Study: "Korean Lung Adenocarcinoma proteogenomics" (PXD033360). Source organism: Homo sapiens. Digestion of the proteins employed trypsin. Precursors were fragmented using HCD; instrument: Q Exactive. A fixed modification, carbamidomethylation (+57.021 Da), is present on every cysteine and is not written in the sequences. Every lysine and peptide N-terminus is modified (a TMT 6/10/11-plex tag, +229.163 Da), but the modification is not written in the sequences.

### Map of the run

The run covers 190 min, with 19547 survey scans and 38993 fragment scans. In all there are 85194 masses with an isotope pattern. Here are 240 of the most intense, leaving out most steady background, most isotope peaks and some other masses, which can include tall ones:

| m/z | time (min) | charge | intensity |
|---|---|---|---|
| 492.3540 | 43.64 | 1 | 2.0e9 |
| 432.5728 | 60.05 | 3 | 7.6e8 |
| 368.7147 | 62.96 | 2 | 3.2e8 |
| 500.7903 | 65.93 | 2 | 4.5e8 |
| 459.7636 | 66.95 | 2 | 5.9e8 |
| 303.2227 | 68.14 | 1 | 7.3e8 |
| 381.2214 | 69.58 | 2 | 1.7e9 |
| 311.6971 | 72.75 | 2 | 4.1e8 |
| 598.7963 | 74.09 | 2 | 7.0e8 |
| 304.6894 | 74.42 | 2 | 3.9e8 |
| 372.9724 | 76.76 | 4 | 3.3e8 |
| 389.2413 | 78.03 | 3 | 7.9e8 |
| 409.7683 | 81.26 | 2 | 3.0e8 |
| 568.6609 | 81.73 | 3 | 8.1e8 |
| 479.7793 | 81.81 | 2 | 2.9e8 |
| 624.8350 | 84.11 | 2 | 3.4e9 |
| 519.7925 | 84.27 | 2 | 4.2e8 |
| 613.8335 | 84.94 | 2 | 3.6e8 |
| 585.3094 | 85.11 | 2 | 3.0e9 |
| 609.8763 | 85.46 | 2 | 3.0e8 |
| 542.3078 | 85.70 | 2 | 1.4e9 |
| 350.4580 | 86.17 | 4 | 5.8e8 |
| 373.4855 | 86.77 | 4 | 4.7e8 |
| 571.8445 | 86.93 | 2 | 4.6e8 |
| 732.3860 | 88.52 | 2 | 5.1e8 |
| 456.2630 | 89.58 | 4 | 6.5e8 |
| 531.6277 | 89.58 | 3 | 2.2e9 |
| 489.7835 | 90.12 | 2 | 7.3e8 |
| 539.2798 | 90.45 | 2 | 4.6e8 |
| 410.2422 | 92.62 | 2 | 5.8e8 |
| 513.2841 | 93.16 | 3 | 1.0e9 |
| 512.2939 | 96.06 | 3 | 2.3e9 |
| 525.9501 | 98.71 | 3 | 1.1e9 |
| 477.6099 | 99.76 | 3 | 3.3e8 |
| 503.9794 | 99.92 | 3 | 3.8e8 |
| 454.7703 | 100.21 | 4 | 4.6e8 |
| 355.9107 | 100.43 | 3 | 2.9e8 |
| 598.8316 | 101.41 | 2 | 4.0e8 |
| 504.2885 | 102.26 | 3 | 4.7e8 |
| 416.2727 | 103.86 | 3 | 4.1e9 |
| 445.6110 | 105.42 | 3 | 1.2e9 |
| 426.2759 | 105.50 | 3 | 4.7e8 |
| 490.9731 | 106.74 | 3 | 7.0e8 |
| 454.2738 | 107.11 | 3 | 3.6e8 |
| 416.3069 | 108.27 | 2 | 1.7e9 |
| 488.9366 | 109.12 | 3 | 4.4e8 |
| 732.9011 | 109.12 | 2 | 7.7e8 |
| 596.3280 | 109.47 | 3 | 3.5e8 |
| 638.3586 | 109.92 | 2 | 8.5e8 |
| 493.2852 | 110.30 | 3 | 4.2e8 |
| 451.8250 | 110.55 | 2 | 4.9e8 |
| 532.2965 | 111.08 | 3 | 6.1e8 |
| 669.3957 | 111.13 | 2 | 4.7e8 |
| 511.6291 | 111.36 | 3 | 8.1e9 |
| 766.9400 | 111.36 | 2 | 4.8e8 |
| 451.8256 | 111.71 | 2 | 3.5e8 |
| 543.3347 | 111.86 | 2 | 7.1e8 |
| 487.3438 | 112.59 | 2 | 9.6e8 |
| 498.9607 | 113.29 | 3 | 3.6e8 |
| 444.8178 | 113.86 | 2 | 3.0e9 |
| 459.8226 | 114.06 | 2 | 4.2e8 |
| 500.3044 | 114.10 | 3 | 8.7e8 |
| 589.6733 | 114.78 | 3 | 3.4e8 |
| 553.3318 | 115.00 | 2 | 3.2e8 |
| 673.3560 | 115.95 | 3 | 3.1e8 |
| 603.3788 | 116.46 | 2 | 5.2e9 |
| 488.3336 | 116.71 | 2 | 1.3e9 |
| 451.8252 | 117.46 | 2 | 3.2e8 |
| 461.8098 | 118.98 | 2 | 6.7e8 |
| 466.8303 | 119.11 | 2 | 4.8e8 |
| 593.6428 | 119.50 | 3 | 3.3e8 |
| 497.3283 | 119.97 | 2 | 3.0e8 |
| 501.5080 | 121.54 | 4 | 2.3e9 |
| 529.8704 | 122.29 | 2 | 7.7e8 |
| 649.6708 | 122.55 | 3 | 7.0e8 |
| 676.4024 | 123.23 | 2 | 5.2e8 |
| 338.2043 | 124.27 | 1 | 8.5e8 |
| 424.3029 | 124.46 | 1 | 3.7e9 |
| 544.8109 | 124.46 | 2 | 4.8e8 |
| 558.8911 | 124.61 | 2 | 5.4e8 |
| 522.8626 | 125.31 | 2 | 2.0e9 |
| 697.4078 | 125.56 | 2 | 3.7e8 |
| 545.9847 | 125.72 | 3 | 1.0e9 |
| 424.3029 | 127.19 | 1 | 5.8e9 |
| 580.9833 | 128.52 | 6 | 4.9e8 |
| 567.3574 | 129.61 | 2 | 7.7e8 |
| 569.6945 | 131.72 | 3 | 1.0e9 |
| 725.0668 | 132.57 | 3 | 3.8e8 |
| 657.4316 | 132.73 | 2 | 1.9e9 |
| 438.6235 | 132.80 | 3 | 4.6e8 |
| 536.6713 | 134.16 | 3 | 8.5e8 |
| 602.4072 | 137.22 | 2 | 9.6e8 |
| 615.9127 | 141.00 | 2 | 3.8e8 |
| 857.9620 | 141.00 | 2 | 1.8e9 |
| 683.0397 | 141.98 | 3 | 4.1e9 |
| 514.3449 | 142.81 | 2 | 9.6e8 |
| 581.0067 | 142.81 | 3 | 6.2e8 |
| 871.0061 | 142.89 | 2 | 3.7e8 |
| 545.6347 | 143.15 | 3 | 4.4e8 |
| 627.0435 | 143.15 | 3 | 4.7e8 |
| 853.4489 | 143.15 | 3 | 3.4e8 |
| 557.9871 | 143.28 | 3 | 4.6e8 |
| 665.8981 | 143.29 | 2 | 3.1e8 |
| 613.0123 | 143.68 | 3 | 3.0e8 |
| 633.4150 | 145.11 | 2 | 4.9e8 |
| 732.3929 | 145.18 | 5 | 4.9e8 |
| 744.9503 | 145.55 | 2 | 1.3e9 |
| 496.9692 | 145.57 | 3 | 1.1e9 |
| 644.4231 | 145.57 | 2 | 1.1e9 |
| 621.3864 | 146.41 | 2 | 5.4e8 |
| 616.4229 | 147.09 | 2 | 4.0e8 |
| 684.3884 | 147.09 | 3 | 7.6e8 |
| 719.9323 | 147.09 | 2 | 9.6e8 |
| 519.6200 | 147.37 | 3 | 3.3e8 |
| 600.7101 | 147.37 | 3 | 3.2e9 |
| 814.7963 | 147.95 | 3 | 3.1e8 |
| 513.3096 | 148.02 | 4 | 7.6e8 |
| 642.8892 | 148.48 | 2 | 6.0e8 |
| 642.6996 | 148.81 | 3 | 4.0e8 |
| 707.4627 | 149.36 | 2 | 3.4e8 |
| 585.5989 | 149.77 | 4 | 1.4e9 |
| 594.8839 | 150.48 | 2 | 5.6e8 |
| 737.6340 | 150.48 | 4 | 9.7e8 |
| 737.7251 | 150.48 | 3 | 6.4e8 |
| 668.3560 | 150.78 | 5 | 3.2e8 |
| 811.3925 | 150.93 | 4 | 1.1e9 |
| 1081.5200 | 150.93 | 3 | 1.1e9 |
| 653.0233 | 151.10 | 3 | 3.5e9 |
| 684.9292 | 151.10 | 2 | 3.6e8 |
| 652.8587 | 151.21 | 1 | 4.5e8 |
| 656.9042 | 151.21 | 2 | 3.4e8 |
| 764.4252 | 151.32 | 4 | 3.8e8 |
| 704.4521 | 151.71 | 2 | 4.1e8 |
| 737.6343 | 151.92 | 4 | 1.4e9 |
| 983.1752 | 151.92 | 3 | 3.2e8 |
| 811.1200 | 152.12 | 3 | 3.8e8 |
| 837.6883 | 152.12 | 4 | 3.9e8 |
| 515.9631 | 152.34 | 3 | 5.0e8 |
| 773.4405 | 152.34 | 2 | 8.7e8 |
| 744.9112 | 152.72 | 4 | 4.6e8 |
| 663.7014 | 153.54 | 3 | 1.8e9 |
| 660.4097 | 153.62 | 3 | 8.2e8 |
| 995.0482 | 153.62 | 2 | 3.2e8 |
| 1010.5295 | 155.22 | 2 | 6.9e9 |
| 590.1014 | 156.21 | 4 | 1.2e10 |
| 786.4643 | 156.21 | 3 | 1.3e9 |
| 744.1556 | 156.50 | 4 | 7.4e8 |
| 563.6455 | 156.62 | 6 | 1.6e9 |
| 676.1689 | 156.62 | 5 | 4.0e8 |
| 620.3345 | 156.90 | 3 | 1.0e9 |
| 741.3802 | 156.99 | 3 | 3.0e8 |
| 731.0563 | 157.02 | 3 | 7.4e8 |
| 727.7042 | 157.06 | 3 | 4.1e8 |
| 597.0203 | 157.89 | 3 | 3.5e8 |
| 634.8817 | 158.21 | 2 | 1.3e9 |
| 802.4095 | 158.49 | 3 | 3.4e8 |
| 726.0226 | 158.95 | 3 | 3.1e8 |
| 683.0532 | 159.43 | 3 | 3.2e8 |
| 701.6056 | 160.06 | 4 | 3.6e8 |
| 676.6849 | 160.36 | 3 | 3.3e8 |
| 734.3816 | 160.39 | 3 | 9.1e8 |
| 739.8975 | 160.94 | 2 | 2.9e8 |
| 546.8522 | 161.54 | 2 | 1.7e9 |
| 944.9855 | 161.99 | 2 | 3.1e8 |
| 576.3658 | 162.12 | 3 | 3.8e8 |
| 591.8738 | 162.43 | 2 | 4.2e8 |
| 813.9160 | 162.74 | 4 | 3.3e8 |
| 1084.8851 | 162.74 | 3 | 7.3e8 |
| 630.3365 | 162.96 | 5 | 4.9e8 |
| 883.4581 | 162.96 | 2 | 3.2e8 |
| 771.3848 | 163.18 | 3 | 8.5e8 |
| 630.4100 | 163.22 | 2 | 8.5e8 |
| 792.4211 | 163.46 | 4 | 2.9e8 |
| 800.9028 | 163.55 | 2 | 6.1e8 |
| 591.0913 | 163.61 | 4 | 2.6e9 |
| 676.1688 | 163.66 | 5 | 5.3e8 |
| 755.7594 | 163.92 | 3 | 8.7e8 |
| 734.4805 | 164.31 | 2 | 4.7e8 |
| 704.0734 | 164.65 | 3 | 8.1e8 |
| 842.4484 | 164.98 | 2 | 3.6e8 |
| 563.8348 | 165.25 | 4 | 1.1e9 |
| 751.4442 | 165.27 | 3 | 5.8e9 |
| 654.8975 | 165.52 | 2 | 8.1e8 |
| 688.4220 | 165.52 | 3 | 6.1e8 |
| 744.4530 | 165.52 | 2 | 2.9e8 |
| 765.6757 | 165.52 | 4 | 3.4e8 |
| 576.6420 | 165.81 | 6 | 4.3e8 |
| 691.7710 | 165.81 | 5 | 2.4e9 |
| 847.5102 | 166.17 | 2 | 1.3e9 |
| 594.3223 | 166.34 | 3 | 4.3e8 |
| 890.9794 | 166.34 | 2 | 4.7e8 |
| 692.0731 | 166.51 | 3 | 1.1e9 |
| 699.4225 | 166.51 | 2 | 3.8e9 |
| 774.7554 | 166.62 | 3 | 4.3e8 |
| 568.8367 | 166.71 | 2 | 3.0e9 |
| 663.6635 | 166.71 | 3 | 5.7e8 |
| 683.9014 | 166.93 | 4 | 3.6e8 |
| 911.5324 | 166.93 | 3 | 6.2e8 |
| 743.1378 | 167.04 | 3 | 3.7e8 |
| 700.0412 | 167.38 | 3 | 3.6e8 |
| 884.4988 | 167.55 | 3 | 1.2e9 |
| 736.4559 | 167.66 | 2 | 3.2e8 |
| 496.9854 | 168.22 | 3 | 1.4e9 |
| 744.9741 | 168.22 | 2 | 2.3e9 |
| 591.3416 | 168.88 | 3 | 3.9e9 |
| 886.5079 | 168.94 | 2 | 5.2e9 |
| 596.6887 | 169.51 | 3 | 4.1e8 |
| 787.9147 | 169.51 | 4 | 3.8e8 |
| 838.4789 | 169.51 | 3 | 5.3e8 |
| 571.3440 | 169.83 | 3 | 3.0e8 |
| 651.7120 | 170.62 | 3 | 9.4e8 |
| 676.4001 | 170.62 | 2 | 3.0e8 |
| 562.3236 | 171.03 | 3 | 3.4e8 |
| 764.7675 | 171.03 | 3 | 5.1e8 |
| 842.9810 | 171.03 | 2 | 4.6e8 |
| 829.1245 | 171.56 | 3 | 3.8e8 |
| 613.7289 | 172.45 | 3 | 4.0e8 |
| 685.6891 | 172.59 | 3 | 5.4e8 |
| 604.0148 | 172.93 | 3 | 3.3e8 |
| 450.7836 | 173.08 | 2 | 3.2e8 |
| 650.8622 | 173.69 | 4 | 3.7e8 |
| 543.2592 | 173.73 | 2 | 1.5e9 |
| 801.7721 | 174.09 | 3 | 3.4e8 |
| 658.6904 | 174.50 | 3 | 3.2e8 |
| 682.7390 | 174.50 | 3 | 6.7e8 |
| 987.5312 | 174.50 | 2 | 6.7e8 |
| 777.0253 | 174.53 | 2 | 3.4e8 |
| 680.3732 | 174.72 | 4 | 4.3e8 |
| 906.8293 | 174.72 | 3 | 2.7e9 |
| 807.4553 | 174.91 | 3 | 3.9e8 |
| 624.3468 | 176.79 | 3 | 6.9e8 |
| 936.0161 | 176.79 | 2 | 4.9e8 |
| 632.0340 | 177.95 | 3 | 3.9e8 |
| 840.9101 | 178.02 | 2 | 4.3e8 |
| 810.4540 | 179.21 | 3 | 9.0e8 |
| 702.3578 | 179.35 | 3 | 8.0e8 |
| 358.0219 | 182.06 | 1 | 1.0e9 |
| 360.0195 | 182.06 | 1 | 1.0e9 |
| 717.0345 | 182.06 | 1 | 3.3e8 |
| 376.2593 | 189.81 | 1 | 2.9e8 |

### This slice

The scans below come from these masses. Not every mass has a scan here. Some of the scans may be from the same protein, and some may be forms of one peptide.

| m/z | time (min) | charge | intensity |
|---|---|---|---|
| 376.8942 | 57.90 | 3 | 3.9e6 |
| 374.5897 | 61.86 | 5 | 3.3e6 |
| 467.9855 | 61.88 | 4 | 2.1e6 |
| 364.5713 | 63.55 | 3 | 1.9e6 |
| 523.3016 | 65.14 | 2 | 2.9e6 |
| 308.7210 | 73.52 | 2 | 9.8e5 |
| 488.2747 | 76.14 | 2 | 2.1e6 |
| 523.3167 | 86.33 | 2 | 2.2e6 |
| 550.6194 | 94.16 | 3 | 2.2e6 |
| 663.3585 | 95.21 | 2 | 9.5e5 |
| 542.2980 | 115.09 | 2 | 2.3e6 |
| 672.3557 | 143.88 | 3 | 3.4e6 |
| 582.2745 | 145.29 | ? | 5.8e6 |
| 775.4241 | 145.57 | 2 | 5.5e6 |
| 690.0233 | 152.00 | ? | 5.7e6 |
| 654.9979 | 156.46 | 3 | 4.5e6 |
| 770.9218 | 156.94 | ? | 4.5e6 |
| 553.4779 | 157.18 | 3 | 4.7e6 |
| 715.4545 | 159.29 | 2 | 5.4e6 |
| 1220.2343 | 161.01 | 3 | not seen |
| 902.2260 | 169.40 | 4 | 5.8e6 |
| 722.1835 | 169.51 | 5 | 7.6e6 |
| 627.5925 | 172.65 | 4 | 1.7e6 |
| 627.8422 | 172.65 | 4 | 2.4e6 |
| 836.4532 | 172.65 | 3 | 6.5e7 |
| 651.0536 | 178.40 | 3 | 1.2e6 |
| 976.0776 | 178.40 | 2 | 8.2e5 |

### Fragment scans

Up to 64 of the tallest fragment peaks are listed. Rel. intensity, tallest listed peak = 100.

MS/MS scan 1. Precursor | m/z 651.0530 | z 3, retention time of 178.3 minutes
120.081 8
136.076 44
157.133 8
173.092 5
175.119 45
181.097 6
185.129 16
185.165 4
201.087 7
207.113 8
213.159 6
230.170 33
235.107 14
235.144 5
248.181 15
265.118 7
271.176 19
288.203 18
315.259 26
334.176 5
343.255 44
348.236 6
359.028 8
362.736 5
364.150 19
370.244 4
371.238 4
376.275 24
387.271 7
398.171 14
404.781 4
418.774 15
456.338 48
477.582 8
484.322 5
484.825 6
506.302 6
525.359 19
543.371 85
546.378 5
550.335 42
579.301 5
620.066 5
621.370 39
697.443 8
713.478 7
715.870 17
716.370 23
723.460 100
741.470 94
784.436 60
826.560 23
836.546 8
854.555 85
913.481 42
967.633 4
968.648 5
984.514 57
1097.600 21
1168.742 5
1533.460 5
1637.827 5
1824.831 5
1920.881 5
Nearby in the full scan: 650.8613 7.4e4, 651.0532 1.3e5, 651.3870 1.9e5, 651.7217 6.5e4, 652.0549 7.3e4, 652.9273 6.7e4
Peak annotations: y1 = 175.12 | y2 = 288.20 | y3 = 387.27 | y4 = 550.34 | y5 = 621.37 | y6 = 784.44 | y7 = 913.48 | y8 = 984.51 | y9 = 1097.60 | b1 = 343.26 | b2 = 456.34 | b3 = 543.37 | b5 = 741.47 | b6 = 854.56 | b7 = 967.63 | y2-NH3 = 271.18 | y3-NH3 = 370.24 | b3-H2O = 525.36 | b5-H2O = 723.46 | b6-H2O = 836.55 | a1 = 315.26 | a5 = 713.48 | a6 = 826.56 | LA-CO internal = 157.13 | AE-CO internal = 173.09 | LA internal = 185.13 | VL-CO internal = 185.17 | AE internal = 201.09 | YA-CO internal = 207.11 | VL internal = 213.16 | YA internal = 235.11 | AYV internal = 334.18 | AEY internal = 364.15 | YAY internal = 398.17 | imm Y = 136.08 | cleaved tag = 230.17
Peptide call: IISPTLLAEYAYVLR (99%)

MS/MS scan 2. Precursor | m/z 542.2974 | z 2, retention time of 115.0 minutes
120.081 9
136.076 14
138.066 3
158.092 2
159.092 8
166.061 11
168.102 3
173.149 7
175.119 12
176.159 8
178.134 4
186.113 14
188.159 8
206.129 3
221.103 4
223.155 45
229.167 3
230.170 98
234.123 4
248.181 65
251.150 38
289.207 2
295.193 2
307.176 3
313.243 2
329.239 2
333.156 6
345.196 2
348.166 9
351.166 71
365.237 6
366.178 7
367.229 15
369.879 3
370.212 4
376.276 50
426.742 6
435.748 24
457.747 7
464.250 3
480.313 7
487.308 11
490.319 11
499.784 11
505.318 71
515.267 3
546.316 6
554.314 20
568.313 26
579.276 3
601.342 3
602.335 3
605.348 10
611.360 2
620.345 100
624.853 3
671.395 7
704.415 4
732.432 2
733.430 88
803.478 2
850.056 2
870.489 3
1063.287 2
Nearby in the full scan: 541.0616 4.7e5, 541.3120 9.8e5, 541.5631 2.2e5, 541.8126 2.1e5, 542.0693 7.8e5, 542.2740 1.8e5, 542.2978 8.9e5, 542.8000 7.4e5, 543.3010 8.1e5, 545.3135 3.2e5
Peak annotations: none
Peptide call: unidentified

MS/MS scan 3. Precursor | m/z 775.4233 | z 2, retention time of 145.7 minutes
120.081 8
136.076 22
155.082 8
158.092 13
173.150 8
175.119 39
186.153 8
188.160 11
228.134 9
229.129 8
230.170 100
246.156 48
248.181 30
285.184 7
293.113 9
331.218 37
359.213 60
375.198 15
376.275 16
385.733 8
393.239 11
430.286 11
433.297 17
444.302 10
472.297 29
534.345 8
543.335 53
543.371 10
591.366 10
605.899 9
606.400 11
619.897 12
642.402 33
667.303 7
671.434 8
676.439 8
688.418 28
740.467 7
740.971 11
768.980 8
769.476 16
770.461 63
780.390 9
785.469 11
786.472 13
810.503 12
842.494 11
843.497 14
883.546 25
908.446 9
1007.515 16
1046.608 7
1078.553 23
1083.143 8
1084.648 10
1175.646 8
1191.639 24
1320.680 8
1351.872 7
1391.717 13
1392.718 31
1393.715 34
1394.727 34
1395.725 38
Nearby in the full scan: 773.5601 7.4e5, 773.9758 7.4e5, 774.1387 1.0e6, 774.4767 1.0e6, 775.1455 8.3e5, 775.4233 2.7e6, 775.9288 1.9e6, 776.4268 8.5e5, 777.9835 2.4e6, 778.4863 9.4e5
Peak annotations: y1 = 175.12 | y2 = 246.16 | y3 = 375.20 | y5 = 667.30 | y6 = 780.39 | y7 = 908.45 | y8 = 1007.52 | y9 = 1078.55 | y10 = 1191.64 | b1 = 359.21 | b2 = 472.30 | b3 = 543.34 | b4 = 642.40 | b5 = 770.46 | b6 = 883.55 | b7 = 1046.61 | b8 = 1175.65 | y1-NH3 = 158.09 | y2-NH3 = 229.13 | a1 = 331.22 | a2 = 444.30 | VQ internal = 228.13 | YE internal = 293.11 | imm Y = 136.08 | cleaved tag = 230.17
Peptide call: ELAVQIYEEAR (99%)

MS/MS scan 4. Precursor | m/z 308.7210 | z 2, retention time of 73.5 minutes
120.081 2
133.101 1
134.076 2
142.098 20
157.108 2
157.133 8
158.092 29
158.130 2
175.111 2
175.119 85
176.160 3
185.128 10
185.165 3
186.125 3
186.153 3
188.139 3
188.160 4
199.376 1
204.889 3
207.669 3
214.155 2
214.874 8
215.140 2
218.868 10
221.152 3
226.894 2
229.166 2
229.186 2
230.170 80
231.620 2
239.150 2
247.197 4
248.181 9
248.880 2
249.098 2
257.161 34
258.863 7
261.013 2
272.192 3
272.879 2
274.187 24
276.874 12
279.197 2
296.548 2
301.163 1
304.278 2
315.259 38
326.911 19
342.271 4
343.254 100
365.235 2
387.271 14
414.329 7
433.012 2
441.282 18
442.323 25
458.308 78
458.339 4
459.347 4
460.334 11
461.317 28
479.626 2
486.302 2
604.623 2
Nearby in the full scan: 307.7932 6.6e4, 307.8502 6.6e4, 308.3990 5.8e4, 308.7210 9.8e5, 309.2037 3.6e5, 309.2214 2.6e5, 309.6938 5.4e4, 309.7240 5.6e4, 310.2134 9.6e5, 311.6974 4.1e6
Peak annotations: none
Peptide call: none found

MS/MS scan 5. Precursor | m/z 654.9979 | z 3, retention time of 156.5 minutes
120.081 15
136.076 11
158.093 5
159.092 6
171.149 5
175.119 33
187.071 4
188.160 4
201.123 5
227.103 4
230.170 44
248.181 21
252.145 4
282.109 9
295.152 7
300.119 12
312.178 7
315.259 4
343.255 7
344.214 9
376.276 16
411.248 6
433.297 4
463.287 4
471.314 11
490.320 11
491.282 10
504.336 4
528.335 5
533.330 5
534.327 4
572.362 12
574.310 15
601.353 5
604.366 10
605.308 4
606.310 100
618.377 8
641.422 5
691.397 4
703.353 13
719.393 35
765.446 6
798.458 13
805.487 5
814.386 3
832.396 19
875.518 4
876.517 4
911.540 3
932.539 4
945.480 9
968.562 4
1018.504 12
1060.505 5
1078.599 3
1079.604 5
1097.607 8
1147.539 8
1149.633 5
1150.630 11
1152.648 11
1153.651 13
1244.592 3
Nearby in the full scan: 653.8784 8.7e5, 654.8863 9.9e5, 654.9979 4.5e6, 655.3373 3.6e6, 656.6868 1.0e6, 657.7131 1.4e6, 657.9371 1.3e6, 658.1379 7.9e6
Peak annotations: y1 = 175.12 | y2 = 312.18 | y3 = 411.25 | y4 = 574.31 | y5 = 703.35 | y6 = 832.40 | y7 = 945.48 | y8 = 1060.51 | y9 = 1147.54 | y10 = 1244.59 | b1 = 344.21 | b2 = 491.28 | b3 = 606.31 | b4 = 719.39 | b7 = 1018.50 | y1-NH3 = 158.09 | y2-NH3 = 295.15 | y6-H2O = 814.39 | a2 = 463.29 | a4 = 691.40 | PSD-H2O internal = 282.11 | PSD internal = 300.12 | imm F = 120.08 | imm Y = 136.08 | cleaved tag = 230.17
Peptide call: NFDLPSDIEEYVHR (99%)

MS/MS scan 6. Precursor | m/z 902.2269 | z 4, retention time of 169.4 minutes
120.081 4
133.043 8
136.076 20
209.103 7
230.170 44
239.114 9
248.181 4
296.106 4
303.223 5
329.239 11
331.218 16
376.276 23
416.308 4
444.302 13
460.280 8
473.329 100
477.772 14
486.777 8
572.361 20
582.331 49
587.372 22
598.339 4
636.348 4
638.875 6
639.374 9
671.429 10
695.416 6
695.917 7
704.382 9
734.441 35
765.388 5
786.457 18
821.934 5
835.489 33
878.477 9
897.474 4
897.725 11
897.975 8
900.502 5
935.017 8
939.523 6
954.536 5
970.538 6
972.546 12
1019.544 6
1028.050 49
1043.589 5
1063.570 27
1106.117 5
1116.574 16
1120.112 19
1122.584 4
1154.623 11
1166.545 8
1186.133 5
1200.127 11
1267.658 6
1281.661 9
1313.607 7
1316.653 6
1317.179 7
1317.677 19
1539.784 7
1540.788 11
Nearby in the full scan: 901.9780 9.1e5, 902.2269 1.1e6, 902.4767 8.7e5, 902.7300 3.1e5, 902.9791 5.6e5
Peak annotations: y1 = 376.28 | y2 = 473.33 | y3 = 587.37 | y4 = 734.44 | y5 = 835.49 | y6 = 972.55 | y6 2+ = 486.78 | y7 = 1043.59 | b1 = 331.22 | b2 = 444.30 | b3 = 572.36 | b4 = 671.43 | b5 = 786.46 | b6 = 900.50 | b8 = 1116.57 | b10 = 1316.65 | b12 2+ = 765.39 | b13 2+ = 821.93 | b14 2+ = 878.48 | b15 2+ = 935.02 | b16 2+ = 970.54 | b17 2+ = 1028.05 | b18 2+ = 1063.57 | b19 2+ = 1120.11 | b20 2+ = 1200.13 | b21 2+ = 1281.66 | b22 2+ = 1317.18 | y6-H2O = 954.54 | y6-H2O 2+ = 477.77 | b17-NH3 2+ = 1019.54 | a1 = 303.22 | a2 = 416.31 | precursor-H2O 4+ = 897.47 | precursor-NH3 4+ = 897.73 | AH internal = 209.10 | HT internal = 239.11 | imm F = 120.08 | imm C(cam) = 133.04 | imm Y = 136.08 | cleaved tag = 230.17 | precursor-NH3 4+ iso1 = 897.98 | b22 2+ iso1 = 1317.68
Peptide call: TIQVDNTDAEGRLILADALCYAHTFNPK picked at isotope +1 (99%)

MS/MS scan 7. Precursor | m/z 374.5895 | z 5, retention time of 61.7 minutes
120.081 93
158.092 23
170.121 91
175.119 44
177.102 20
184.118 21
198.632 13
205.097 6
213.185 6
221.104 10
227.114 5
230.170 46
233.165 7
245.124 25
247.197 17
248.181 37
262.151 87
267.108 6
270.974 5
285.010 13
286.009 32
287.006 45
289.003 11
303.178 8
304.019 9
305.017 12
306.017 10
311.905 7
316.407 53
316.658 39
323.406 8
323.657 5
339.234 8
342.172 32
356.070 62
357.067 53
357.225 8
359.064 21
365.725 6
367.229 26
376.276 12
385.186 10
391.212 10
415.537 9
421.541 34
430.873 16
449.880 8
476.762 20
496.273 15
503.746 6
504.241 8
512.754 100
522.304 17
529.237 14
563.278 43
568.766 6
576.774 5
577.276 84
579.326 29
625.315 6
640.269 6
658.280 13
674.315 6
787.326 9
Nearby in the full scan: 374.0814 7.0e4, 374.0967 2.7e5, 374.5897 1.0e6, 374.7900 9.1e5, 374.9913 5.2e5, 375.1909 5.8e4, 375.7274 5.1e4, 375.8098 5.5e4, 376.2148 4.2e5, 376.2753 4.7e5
Peak annotations: y1 = 175.12 | y2 = 262.15 | y4 = 522.30 | y5 = 579.33 | b1 = 367.23 | b1 2+ = 184.12 | b2 = 496.27 | b3 = 625.32 | b4 2+ = 391.21 | b6 2+ = 512.75 | b6 3+ = 342.17 | b7 2+ = 577.28 | b7 3+ = 385.19 | b8 3+ = 430.87 | b9 2+ = 674.32 | b9 3+ = 449.88 | y1-NH3 = 158.09 | y2-NH3 = 245.12 | y3-H2O = 357.23 | b6-H2O 2+ = 503.75 | b6-NH3 2+ = 504.24 | b7-NH3 2+ = 568.77 | a1 = 339.23 | GF-CO internal = 177.10 | GF internal = 205.10 | EH internal = 267.11 | ERQD internal = 529.24 | imm F = 120.08 | cleaved tag = 230.17
Peptide call: HEERQDEHGFISR (99%)

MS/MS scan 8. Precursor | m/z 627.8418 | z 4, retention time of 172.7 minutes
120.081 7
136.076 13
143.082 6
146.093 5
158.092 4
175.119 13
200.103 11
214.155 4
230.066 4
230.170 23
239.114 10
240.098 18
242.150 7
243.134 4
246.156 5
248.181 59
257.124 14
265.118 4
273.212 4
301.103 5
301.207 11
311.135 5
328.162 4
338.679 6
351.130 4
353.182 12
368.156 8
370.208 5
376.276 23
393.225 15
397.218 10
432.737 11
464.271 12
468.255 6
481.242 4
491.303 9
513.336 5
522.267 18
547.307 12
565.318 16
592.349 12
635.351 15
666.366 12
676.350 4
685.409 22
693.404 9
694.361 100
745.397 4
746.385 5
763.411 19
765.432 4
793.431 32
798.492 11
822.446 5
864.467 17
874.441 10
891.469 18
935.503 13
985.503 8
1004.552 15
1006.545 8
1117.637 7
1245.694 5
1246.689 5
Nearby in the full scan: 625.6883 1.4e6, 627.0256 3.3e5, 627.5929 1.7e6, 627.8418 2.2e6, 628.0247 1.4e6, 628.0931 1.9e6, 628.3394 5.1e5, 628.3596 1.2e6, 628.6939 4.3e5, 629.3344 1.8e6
Peak annotations: y1 = 175.12 | y2 = 246.16 | y3 = 393.23 | y4 = 522.27 | y5 = 635.35 | y6 = 763.41 | y7 = 891.47 | y8 = 1004.55 | y9 = 1117.64 | y10 = 1245.69 | y14 2+ = 822.45 | b1 = 301.21 | b2 = 464.27 | b3 = 565.32 | b4 = 694.36 | b5 = 793.43 | b6 = 864.47 | b7 = 935.50 | b8 = 1006.55 | y1-NH3 = 158.09 | y6-H2O = 745.40 | y6-NH3 = 746.39 | y7-NH3 = 874.44 | b3-H2O = 547.31 | b4-H2O = 676.35 | a1 = 273.21 | a4 = 666.37 | a5 = 765.43 | AA internal = 143.08 | AQ internal = 200.10 | QL-CO internal = 214.16 | QL internal = 242.15 | LE internal = 243.13 | QQ internal = 257.12 | YT internal = 265.12 | AQQ internal = 328.16 | QQL internal = 370.21 | imm F = 120.08 | imm Y = 136.08 | cleaved tag = 230.17 | y10 iso1 = 1246.69
Peptide call: AYTEVAAAQQQLLQQLEFAR picked at isotope +1 (99%)

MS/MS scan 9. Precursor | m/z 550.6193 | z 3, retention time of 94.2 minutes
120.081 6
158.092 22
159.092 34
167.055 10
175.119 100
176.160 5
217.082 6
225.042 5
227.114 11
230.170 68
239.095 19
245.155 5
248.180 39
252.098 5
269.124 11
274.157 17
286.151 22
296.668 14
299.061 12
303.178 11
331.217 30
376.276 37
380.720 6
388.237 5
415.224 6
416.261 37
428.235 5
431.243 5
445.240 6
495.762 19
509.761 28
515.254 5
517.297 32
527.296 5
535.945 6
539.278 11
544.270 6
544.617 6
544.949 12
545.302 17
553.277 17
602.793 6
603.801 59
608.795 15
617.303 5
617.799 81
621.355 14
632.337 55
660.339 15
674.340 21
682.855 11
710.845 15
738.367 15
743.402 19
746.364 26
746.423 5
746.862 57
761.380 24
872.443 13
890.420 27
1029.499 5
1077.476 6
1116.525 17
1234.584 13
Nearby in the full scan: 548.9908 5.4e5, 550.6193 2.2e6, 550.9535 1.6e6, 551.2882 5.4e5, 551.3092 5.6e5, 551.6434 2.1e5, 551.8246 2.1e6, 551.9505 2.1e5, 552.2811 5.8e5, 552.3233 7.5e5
Peak annotations: y1 = 175.12 | y2 = 303.18 | y3 = 416.26 | y4 = 545.30 | y5 = 632.34 | y6 = 761.38 | y7 = 890.42 | b1 = 331.22 | b2 = 517.30 | b4 2+ = 380.72 | b5 2+ = 445.24 | b6 2+ = 509.76 | b7 2+ = 553.28 | b8 = 1234.58 | b8 2+ = 617.80 | b9 2+ = 674.34 | b10 2+ = 738.37 | y1-NH3 = 158.09 | y2-NH3 = 286.15 | y4-H2O = 527.30 | y8-NH3 = 1029.50 | y8-NH3 2+ = 515.25 | y9-NH3 = 1116.53 | b4-NH3 = 743.40 | b5-NH3 = 872.44 | b7-H2O 2+ = 544.27 | b8-H2O 2+ = 608.80 | precursor-H2O 3+ = 544.62 | precursor-NH3 3+ = 544.95 | ES internal = 217.08 | imm W = 159.09 | cleaved tag = 230.17
Peptide call: TWSREESELQR (99%)

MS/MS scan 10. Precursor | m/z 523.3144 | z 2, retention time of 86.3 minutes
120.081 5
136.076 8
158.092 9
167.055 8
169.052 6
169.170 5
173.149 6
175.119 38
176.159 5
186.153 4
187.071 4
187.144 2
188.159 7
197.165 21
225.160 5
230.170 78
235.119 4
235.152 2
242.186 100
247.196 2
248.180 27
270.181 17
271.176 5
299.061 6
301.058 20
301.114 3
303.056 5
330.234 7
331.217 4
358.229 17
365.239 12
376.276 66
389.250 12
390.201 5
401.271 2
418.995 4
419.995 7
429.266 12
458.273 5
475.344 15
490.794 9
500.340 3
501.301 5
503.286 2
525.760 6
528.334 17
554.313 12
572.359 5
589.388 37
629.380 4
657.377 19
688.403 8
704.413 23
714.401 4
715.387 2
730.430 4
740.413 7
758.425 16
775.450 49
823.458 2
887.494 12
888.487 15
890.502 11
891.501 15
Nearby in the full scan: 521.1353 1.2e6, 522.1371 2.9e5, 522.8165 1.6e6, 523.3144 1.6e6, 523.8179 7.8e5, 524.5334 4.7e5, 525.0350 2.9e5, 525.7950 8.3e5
Peak annotations: y1 = 175.12 | y3 = 389.25 | y6 = 688.40 | b1 = 358.23 | b2 = 429.27 | b3 = 528.33 | b4 = 657.38 | b5 = 758.43 | y1-NH3 = 158.09 | y2-NH3 = 271.18 | b5-H2O = 740.41 | a1 = 330.23 | a2 = 401.27 | a3 = 500.34 | a4 = 629.38 | a5 = 730.43 | cleaved tag = 230.17
Peptide call: QAVETLR (75%)

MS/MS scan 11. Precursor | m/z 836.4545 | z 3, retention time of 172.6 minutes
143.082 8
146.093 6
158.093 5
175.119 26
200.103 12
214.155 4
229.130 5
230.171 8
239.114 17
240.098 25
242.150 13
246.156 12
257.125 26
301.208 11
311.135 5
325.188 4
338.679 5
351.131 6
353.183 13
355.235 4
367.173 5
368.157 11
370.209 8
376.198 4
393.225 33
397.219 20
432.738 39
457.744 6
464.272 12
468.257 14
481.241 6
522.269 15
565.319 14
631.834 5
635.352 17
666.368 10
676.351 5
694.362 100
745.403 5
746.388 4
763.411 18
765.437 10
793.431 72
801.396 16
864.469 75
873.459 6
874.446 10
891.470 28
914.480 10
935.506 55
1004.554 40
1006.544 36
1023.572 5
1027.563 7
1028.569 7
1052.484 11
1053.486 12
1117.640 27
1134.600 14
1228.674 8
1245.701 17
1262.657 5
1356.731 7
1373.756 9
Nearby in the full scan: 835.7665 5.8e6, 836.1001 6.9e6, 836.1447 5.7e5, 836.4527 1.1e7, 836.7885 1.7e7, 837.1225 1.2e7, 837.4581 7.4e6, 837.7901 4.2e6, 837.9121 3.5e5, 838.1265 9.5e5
Peak annotations: y1 = 175.12 | y2 = 246.16 | y3 = 393.23 | y4 = 522.27 | y5 = 635.35 | y6 = 763.41 | y7 = 891.47 | y8 = 1004.55 | y9 = 1117.64 | y10 = 1245.70 | y11 = 1373.76 | b1 = 301.21 | b2 = 464.27 | b3 = 565.32 | b4 = 694.36 | b5 = 793.43 | b6 = 864.47 | b7 = 935.51 | b8 = 1006.54 | b9 = 1134.60 | b10 = 1262.66 | y1-NH3 = 158.09 | y2-NH3 = 229.13 | y3-NH3 = 376.20 | y6-H2O = 745.40 | y6-NH3 = 746.39 | y7-H2O = 873.46 | y7-NH3 = 874.45 | y10-NH3 = 1228.67 | y11-NH3 = 1356.73 | b4-H2O = 676.35 | a4 = 666.37 | a5 = 765.44 | AA internal = 143.08 | AQ internal = 200.10 | QL-CO internal = 214.16 | QL internal = 242.15 | QQ internal = 257.13 | QLL internal = 355.24 | QQL internal = 370.21 | cleaved tag = 230.17
Peptide call: AYTEVAAAQQQLLQQLEFAR (99%)

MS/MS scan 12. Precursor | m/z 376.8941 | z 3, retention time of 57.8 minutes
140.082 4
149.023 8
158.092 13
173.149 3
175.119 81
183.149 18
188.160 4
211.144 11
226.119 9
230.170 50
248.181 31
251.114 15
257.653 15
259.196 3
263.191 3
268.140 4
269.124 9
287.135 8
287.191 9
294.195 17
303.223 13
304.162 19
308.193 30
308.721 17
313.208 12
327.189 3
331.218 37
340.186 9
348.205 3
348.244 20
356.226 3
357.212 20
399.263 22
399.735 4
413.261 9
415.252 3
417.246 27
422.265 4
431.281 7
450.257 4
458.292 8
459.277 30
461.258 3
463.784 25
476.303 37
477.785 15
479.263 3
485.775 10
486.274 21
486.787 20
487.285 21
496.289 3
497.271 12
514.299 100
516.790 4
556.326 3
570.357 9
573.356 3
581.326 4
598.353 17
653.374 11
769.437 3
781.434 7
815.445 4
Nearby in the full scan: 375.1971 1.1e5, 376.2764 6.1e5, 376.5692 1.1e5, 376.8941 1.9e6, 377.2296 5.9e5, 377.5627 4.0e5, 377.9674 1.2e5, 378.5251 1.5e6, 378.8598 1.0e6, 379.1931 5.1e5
Peak annotations: y1 = 175.12 | y2 = 304.16 | y3 = 417.25 | y4 = 514.30 | y4 2+ = 257.65 | y6 2+ = 399.74 | b1 = 331.22 | b2 = 459.28 | b3 2+ = 308.19 | b5 2+ = 413.26 | b6 2+ = 477.79 | y1-NH3 = 158.09 | y2-NH3 = 287.14 | y4-H2O = 496.29 | y4-NH3 = 497.27 | y5-NH3 = 653.37 | y5-NH3 2+ = 327.19 | y6-NH3 = 781.43 | b3-NH3 = 598.35 | b4-NH3 2+ = 348.21 | a1 = 303.22 | a2 = 431.28 | PL-CO internal = 183.15 | PL internal = 211.14 | PLE internal = 340.19 | cleaved tag = 230.17
Peptide call: TQRPLER (99%)

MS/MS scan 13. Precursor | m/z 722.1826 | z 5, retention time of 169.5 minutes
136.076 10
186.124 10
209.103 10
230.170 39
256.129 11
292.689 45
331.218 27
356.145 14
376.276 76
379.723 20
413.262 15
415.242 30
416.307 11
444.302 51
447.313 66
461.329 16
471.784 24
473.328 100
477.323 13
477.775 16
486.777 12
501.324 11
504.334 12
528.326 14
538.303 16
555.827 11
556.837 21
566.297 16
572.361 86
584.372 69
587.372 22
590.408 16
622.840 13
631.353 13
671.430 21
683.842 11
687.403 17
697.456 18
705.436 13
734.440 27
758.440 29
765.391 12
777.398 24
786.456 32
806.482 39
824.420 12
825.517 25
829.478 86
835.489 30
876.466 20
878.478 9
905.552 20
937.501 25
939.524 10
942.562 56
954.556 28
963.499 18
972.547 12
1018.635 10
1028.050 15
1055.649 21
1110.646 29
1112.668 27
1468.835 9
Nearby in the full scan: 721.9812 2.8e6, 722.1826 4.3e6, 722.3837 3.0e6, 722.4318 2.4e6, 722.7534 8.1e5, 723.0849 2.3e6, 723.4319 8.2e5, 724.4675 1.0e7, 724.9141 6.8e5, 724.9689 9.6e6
Peak annotations: y1 = 376.28 | y2 = 473.33 | y3 = 587.37 | y4 = 734.44 | y5 = 835.49 | y6 = 972.55 | y6 2+ = 486.78 | y9 2+ = 683.84 | b1 = 331.22 | b2 = 444.30 | b3 = 572.36 | b4 = 671.43 | b5 = 786.46 | b12 2+ = 765.39 | b14 2+ = 878.48 | b17 2+ = 1028.05 | y6-H2O 2+ = 477.78 | a2 = 416.31 | imm Y = 136.08 | cleaved tag = 230.17
Peptide call: TIQVDNTDAEGRLILADALCYAHTFNPK picked at isotope +2 (99%)

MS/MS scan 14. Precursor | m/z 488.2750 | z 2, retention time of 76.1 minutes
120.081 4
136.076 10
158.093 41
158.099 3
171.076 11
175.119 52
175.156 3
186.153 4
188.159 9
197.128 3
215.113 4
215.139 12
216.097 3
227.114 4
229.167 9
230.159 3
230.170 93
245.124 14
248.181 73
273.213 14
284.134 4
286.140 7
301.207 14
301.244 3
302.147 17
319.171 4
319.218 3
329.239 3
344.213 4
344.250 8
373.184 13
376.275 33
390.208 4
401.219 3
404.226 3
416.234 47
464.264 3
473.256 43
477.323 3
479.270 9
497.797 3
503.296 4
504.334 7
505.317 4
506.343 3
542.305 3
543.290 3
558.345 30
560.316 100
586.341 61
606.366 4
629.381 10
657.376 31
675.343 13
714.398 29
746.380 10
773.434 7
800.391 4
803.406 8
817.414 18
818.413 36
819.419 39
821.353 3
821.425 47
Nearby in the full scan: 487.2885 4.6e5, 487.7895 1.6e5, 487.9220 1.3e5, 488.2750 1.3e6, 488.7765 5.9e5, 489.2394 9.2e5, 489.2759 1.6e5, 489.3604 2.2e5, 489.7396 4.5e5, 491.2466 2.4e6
Peak annotations: y1 = 175.12 | y3 = 319.17 | y4 = 390.21 | y5 = 503.30 | y6 = 560.32 | y7 = 675.34 | b1 = 301.21 | b2 = 416.23 | b3 = 473.26 | b4 = 586.34 | b5 = 657.38 | b6 = 714.40 | y1-NH3 = 158.09 | y2-NH3 = 245.12 | y3-NH3 = 302.15 | y4-NH3 = 373.18 | y6-H2O = 542.31 | y6-NH3 = 543.29 | a1 = 273.21 | a4 = 558.35 | a5 = 629.38 | precursor-H2O 2+ = 479.27 | AGS internal = 216.10 | DGL internal = 286.14 | cleaved tag = 230.17
Peptide call: ADGLAGSR (99%)

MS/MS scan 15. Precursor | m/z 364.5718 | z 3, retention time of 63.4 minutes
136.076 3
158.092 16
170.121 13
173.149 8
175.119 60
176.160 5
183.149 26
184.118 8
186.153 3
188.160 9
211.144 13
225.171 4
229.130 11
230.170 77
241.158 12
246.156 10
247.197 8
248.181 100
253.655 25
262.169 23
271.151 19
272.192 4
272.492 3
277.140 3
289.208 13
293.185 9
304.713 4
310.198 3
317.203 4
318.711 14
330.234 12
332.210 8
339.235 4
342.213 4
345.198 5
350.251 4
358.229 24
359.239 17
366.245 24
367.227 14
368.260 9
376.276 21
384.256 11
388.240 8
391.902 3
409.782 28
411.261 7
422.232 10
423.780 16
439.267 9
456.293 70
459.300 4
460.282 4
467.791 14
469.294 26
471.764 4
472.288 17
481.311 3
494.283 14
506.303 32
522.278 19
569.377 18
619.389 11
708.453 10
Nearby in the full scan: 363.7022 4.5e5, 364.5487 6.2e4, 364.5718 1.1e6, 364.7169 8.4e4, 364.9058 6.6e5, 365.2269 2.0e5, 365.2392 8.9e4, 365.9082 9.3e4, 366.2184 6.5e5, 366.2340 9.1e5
Peak annotations: y1 = 175.12 | y2 = 246.16 | y3 = 359.24 | y4 = 456.29 | y5 = 569.38 | b1 = 367.23 | b1 2+ = 184.12 | b2 2+ = 262.17 | b3 2+ = 318.71 | b5 2+ = 423.78 | b6 2+ = 459.30 | y1-NH3 = 158.09 | y2-NH3 = 229.13 | y3-NH3 = 342.21 | y4-NH3 = 439.27 | y6-NH3 = 708.45 | b2-NH3 = 506.30 | b2-NH3 2+ = 253.66 | b3-NH3 = 619.39 | b3-NH3 2+ = 310.20 | b4-H2O 2+ = 358.23 | a1 = 339.24 | LP-CO internal = 183.15 | LP internal = 211.14 | cleaved tag = 230.17
Peptide call: HRLPLAR (99%)

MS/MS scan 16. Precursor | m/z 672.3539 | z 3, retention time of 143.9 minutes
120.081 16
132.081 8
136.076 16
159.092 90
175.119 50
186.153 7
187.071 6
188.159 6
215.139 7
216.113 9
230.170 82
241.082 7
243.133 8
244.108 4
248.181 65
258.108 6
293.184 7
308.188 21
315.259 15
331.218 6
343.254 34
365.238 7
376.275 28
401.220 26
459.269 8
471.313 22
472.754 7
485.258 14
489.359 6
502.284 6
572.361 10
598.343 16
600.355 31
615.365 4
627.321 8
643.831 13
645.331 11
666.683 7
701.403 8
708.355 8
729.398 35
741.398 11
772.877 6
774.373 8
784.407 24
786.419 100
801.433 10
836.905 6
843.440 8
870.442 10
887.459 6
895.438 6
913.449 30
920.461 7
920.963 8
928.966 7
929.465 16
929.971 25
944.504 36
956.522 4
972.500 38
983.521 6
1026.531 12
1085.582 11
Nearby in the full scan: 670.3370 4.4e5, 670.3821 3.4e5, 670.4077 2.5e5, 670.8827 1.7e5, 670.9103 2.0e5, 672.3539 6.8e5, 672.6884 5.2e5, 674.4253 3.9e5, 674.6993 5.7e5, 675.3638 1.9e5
Peak annotations: y1 = 175.12 | y2 = 331.22 | y4 = 502.28 | y5 = 615.37 | y5 2+ = 308.19 | y7 = 801.43 | y7 2+ = 401.22 | y11 2+ = 643.83 | y12 2+ = 708.36 | y13 2+ = 772.88 | y14 2+ = 836.91 | b1 = 343.25 | b2 = 471.31 | b3 = 600.36 | b4 = 729.40 | b5 = 786.42 | b6 = 972.50 | b7 = 1085.58 | y4-NH3 = 485.26 | y4-NH3 2+ = 243.13 | y5-NH3 = 598.34 | y7-NH3 = 784.41 | y8-NH3 = 913.45 | y9-NH3 = 1026.53 | a1 = 315.26 | a3 = 572.36 | a4 = 701.40 | a6 = 944.50 | precursor-NH3 3+ = 666.68 | EG internal = 187.07 | GW-CO internal = 216.11 | GW internal = 244.11 | QE internal = 258.11 | imm W = 159.09 | cleaved tag = 230.17
Peptide call: LQEEGWLEGELNGRR (99%)

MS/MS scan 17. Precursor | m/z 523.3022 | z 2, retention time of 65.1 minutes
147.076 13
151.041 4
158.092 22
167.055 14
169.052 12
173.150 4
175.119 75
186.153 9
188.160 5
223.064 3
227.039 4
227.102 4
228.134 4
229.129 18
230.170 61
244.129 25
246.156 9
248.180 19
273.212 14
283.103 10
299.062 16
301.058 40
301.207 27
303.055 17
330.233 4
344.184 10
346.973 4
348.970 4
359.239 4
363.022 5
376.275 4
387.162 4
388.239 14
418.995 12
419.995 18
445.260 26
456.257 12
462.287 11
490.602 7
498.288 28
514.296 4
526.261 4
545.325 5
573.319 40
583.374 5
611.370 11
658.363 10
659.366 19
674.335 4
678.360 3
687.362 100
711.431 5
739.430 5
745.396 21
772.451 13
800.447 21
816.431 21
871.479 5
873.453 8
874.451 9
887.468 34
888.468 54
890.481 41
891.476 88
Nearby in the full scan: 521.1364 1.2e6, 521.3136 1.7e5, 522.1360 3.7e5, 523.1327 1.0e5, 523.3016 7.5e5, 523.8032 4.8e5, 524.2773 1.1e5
Peak annotations: y1 = 175.12 | y2 = 246.16 | y3 = 359.24 | y6 = 658.36 | y7 = 745.40 | b1 = 301.21 | b2 = 388.24 | b3 = 445.26 | b4 = 573.32 | b5 = 687.36 | b6 = 800.45 | b7 = 871.48 | y1-NH3 = 158.09 | y2-NH3 = 229.13 | y4-NH3 = 456.26 | a1 = 273.21 | a4 = 545.33 | a5 = 659.37 | a6 = 772.45 | precursor-H2O 2+ = 514.30 | SGQN internal = 387.16 | cleaved tag = 230.17
Peptide call: ASGQNLAR (99%)

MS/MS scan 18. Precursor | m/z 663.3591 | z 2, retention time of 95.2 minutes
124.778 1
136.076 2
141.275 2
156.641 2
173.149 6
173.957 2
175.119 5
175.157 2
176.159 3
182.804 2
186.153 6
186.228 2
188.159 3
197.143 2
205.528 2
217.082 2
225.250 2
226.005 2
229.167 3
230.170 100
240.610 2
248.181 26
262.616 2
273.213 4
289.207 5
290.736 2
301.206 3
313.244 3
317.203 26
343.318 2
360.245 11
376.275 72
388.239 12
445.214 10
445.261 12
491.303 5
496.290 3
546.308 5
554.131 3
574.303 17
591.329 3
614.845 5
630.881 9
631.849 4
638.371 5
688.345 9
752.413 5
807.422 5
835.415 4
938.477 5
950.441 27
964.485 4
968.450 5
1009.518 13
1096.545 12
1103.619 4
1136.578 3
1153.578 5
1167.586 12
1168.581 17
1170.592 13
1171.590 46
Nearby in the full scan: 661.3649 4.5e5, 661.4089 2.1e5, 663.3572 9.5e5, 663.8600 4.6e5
Peak annotations: y1 = 376.28 | y2 = 491.30 | y3 = 638.37 | y4 = 752.41 | y6 = 938.48 | y7 = 1009.52 | b1 = 317.20 | b2 = 388.24 | b3 = 445.26 | b4 = 574.30 | b5 = 688.35 | b6 = 835.42 | b7 = 950.44 | a1 = 289.21 | a2 = 360.25 | a4 = 546.31 | a6 = 807.42 | cleaved tag = 230.17
Peptide call: SAGENFDK (99%)

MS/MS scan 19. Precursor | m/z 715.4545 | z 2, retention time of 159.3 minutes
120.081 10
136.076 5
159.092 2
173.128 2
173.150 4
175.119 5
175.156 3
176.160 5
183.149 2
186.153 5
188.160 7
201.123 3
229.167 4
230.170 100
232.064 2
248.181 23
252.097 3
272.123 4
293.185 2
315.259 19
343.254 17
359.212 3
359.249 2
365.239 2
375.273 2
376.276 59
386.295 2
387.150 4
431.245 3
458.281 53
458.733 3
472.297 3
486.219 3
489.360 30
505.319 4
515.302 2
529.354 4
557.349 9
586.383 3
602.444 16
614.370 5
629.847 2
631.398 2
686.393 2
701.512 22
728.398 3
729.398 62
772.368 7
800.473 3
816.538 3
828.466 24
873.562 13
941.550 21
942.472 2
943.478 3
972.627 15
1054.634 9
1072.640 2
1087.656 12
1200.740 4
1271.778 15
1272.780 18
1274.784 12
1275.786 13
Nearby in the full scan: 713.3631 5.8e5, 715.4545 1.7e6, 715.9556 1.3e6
Peak annotations: y1 = 376.28 | y2 = 489.36 | y3 = 602.44 | y4 = 701.51 | y5 = 816.54 | y6 = 873.56 | y7 = 972.63 | y8 = 1087.66 | b1 = 343.25 | b2 = 458.28 | b3 = 557.35 | b4 = 614.37 | b5 = 729.40 | b6 = 828.47 | b7 = 941.55 | b8 = 1054.63 | y1-NH3 = 359.25 | a1 = 315.26 | a3 = 529.35 | a6 = 800.47 | DVG internal = 272.12 | DVGD internal = 387.15 | cleaved tag = 230.17
Peptide call: IDVGDVILK (99%)

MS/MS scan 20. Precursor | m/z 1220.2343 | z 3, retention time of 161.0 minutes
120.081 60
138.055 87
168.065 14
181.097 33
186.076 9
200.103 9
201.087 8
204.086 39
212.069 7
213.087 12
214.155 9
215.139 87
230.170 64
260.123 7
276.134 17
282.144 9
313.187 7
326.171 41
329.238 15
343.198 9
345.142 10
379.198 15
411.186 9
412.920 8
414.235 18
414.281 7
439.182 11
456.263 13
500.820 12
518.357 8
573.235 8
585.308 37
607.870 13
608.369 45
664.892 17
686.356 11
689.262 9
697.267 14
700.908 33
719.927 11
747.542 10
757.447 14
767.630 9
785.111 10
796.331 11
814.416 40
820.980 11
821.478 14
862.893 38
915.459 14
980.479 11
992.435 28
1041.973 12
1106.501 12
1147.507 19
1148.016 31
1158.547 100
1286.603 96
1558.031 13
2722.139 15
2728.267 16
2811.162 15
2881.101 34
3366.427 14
Peak annotations: none
Peptide call: no peptide assigned

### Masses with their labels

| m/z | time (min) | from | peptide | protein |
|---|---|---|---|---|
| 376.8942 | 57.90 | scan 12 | TQRPLER | EVPL |
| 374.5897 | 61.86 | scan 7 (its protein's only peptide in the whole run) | HEERQDEHGFISR | CRYAB (rests on one peptide) |
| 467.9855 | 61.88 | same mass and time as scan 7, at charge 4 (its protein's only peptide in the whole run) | HEERQDEHGFISR | CRYAB (rests on one peptide) |
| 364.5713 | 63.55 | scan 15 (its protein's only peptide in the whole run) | HRLPLAR | LGALS7 (rests on one peptide) |
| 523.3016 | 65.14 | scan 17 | ASGQNLAR | LAP3 |
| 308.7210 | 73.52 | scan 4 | unlabelled | - |
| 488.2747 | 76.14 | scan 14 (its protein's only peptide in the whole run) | ADGLAGSR | ATXN1 (rests on one peptide) |
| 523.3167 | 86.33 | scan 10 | QAVETLR (uncertain) | PTPN13, if the peptide is right |
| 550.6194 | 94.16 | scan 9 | TWSREESELQR | EVPL |
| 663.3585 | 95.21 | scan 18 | SAGENFDK | LAP3 |
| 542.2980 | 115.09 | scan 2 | unlabelled | - |
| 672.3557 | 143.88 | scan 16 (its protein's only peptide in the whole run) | LQEEGWLEGELNGRR | CD2AP (rests on one peptide) |
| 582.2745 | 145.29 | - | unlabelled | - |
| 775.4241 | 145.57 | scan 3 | ELAVQIYEEAR | DDX3X (or a close relative) |
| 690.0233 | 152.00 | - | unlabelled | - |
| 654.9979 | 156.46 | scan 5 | NFDLPSDIEEYVHR | DDX3X (or a close relative) |
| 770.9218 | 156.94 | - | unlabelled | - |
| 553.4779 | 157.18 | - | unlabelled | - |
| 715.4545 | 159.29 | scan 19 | IDVGDVILK | PTPN13 |
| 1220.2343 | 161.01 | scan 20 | unlabelled | - |
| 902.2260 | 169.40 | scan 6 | TIQVDNTDAEGRLILADALCYAHTFNPK picked at isotope +1 | LAP3 |
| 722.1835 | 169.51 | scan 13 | TIQVDNTDAEGRLILADALCYAHTFNPK picked at isotope +2 | LAP3 |
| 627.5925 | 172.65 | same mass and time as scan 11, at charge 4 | AYTEVAAAQQQLLQQLEFAR | EVPL |
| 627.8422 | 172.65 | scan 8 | AYTEVAAAQQQLLQQLEFAR picked at isotope +1 | EVPL |
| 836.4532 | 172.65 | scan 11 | AYTEVAAAQQQLLQQLEFAR | EVPL |
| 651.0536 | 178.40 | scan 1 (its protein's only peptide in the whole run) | IISPTLLAEYAYVLR | METTL1 (rests on one peptide) |
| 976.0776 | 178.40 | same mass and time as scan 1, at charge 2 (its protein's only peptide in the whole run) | IISPTLLAEYAYVLR | METTL1 (rests on one peptide) |

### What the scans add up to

- Scans 3 and 5: 2 peptides of ATP-dependent RNA helicase DDX3X (DDX3X, O00571). These scans cover residues 277-287 and 515-528 of its 662 residues. Each could also come from a close relative.
- Scans 6, 13, 17 and 18: 3 peptides of Cytosol aminopeptidase (LAP3, P28838). These scans cover residues 54-61, 193-200 and 357-384 of its 519 residues.
- Scans 8, 9, 11 and 12: 3 peptides of Envoplakin (EVPL, Q92817). These scans cover residues 863-882, 947-953 and 1573-1583 of its 2033 residues.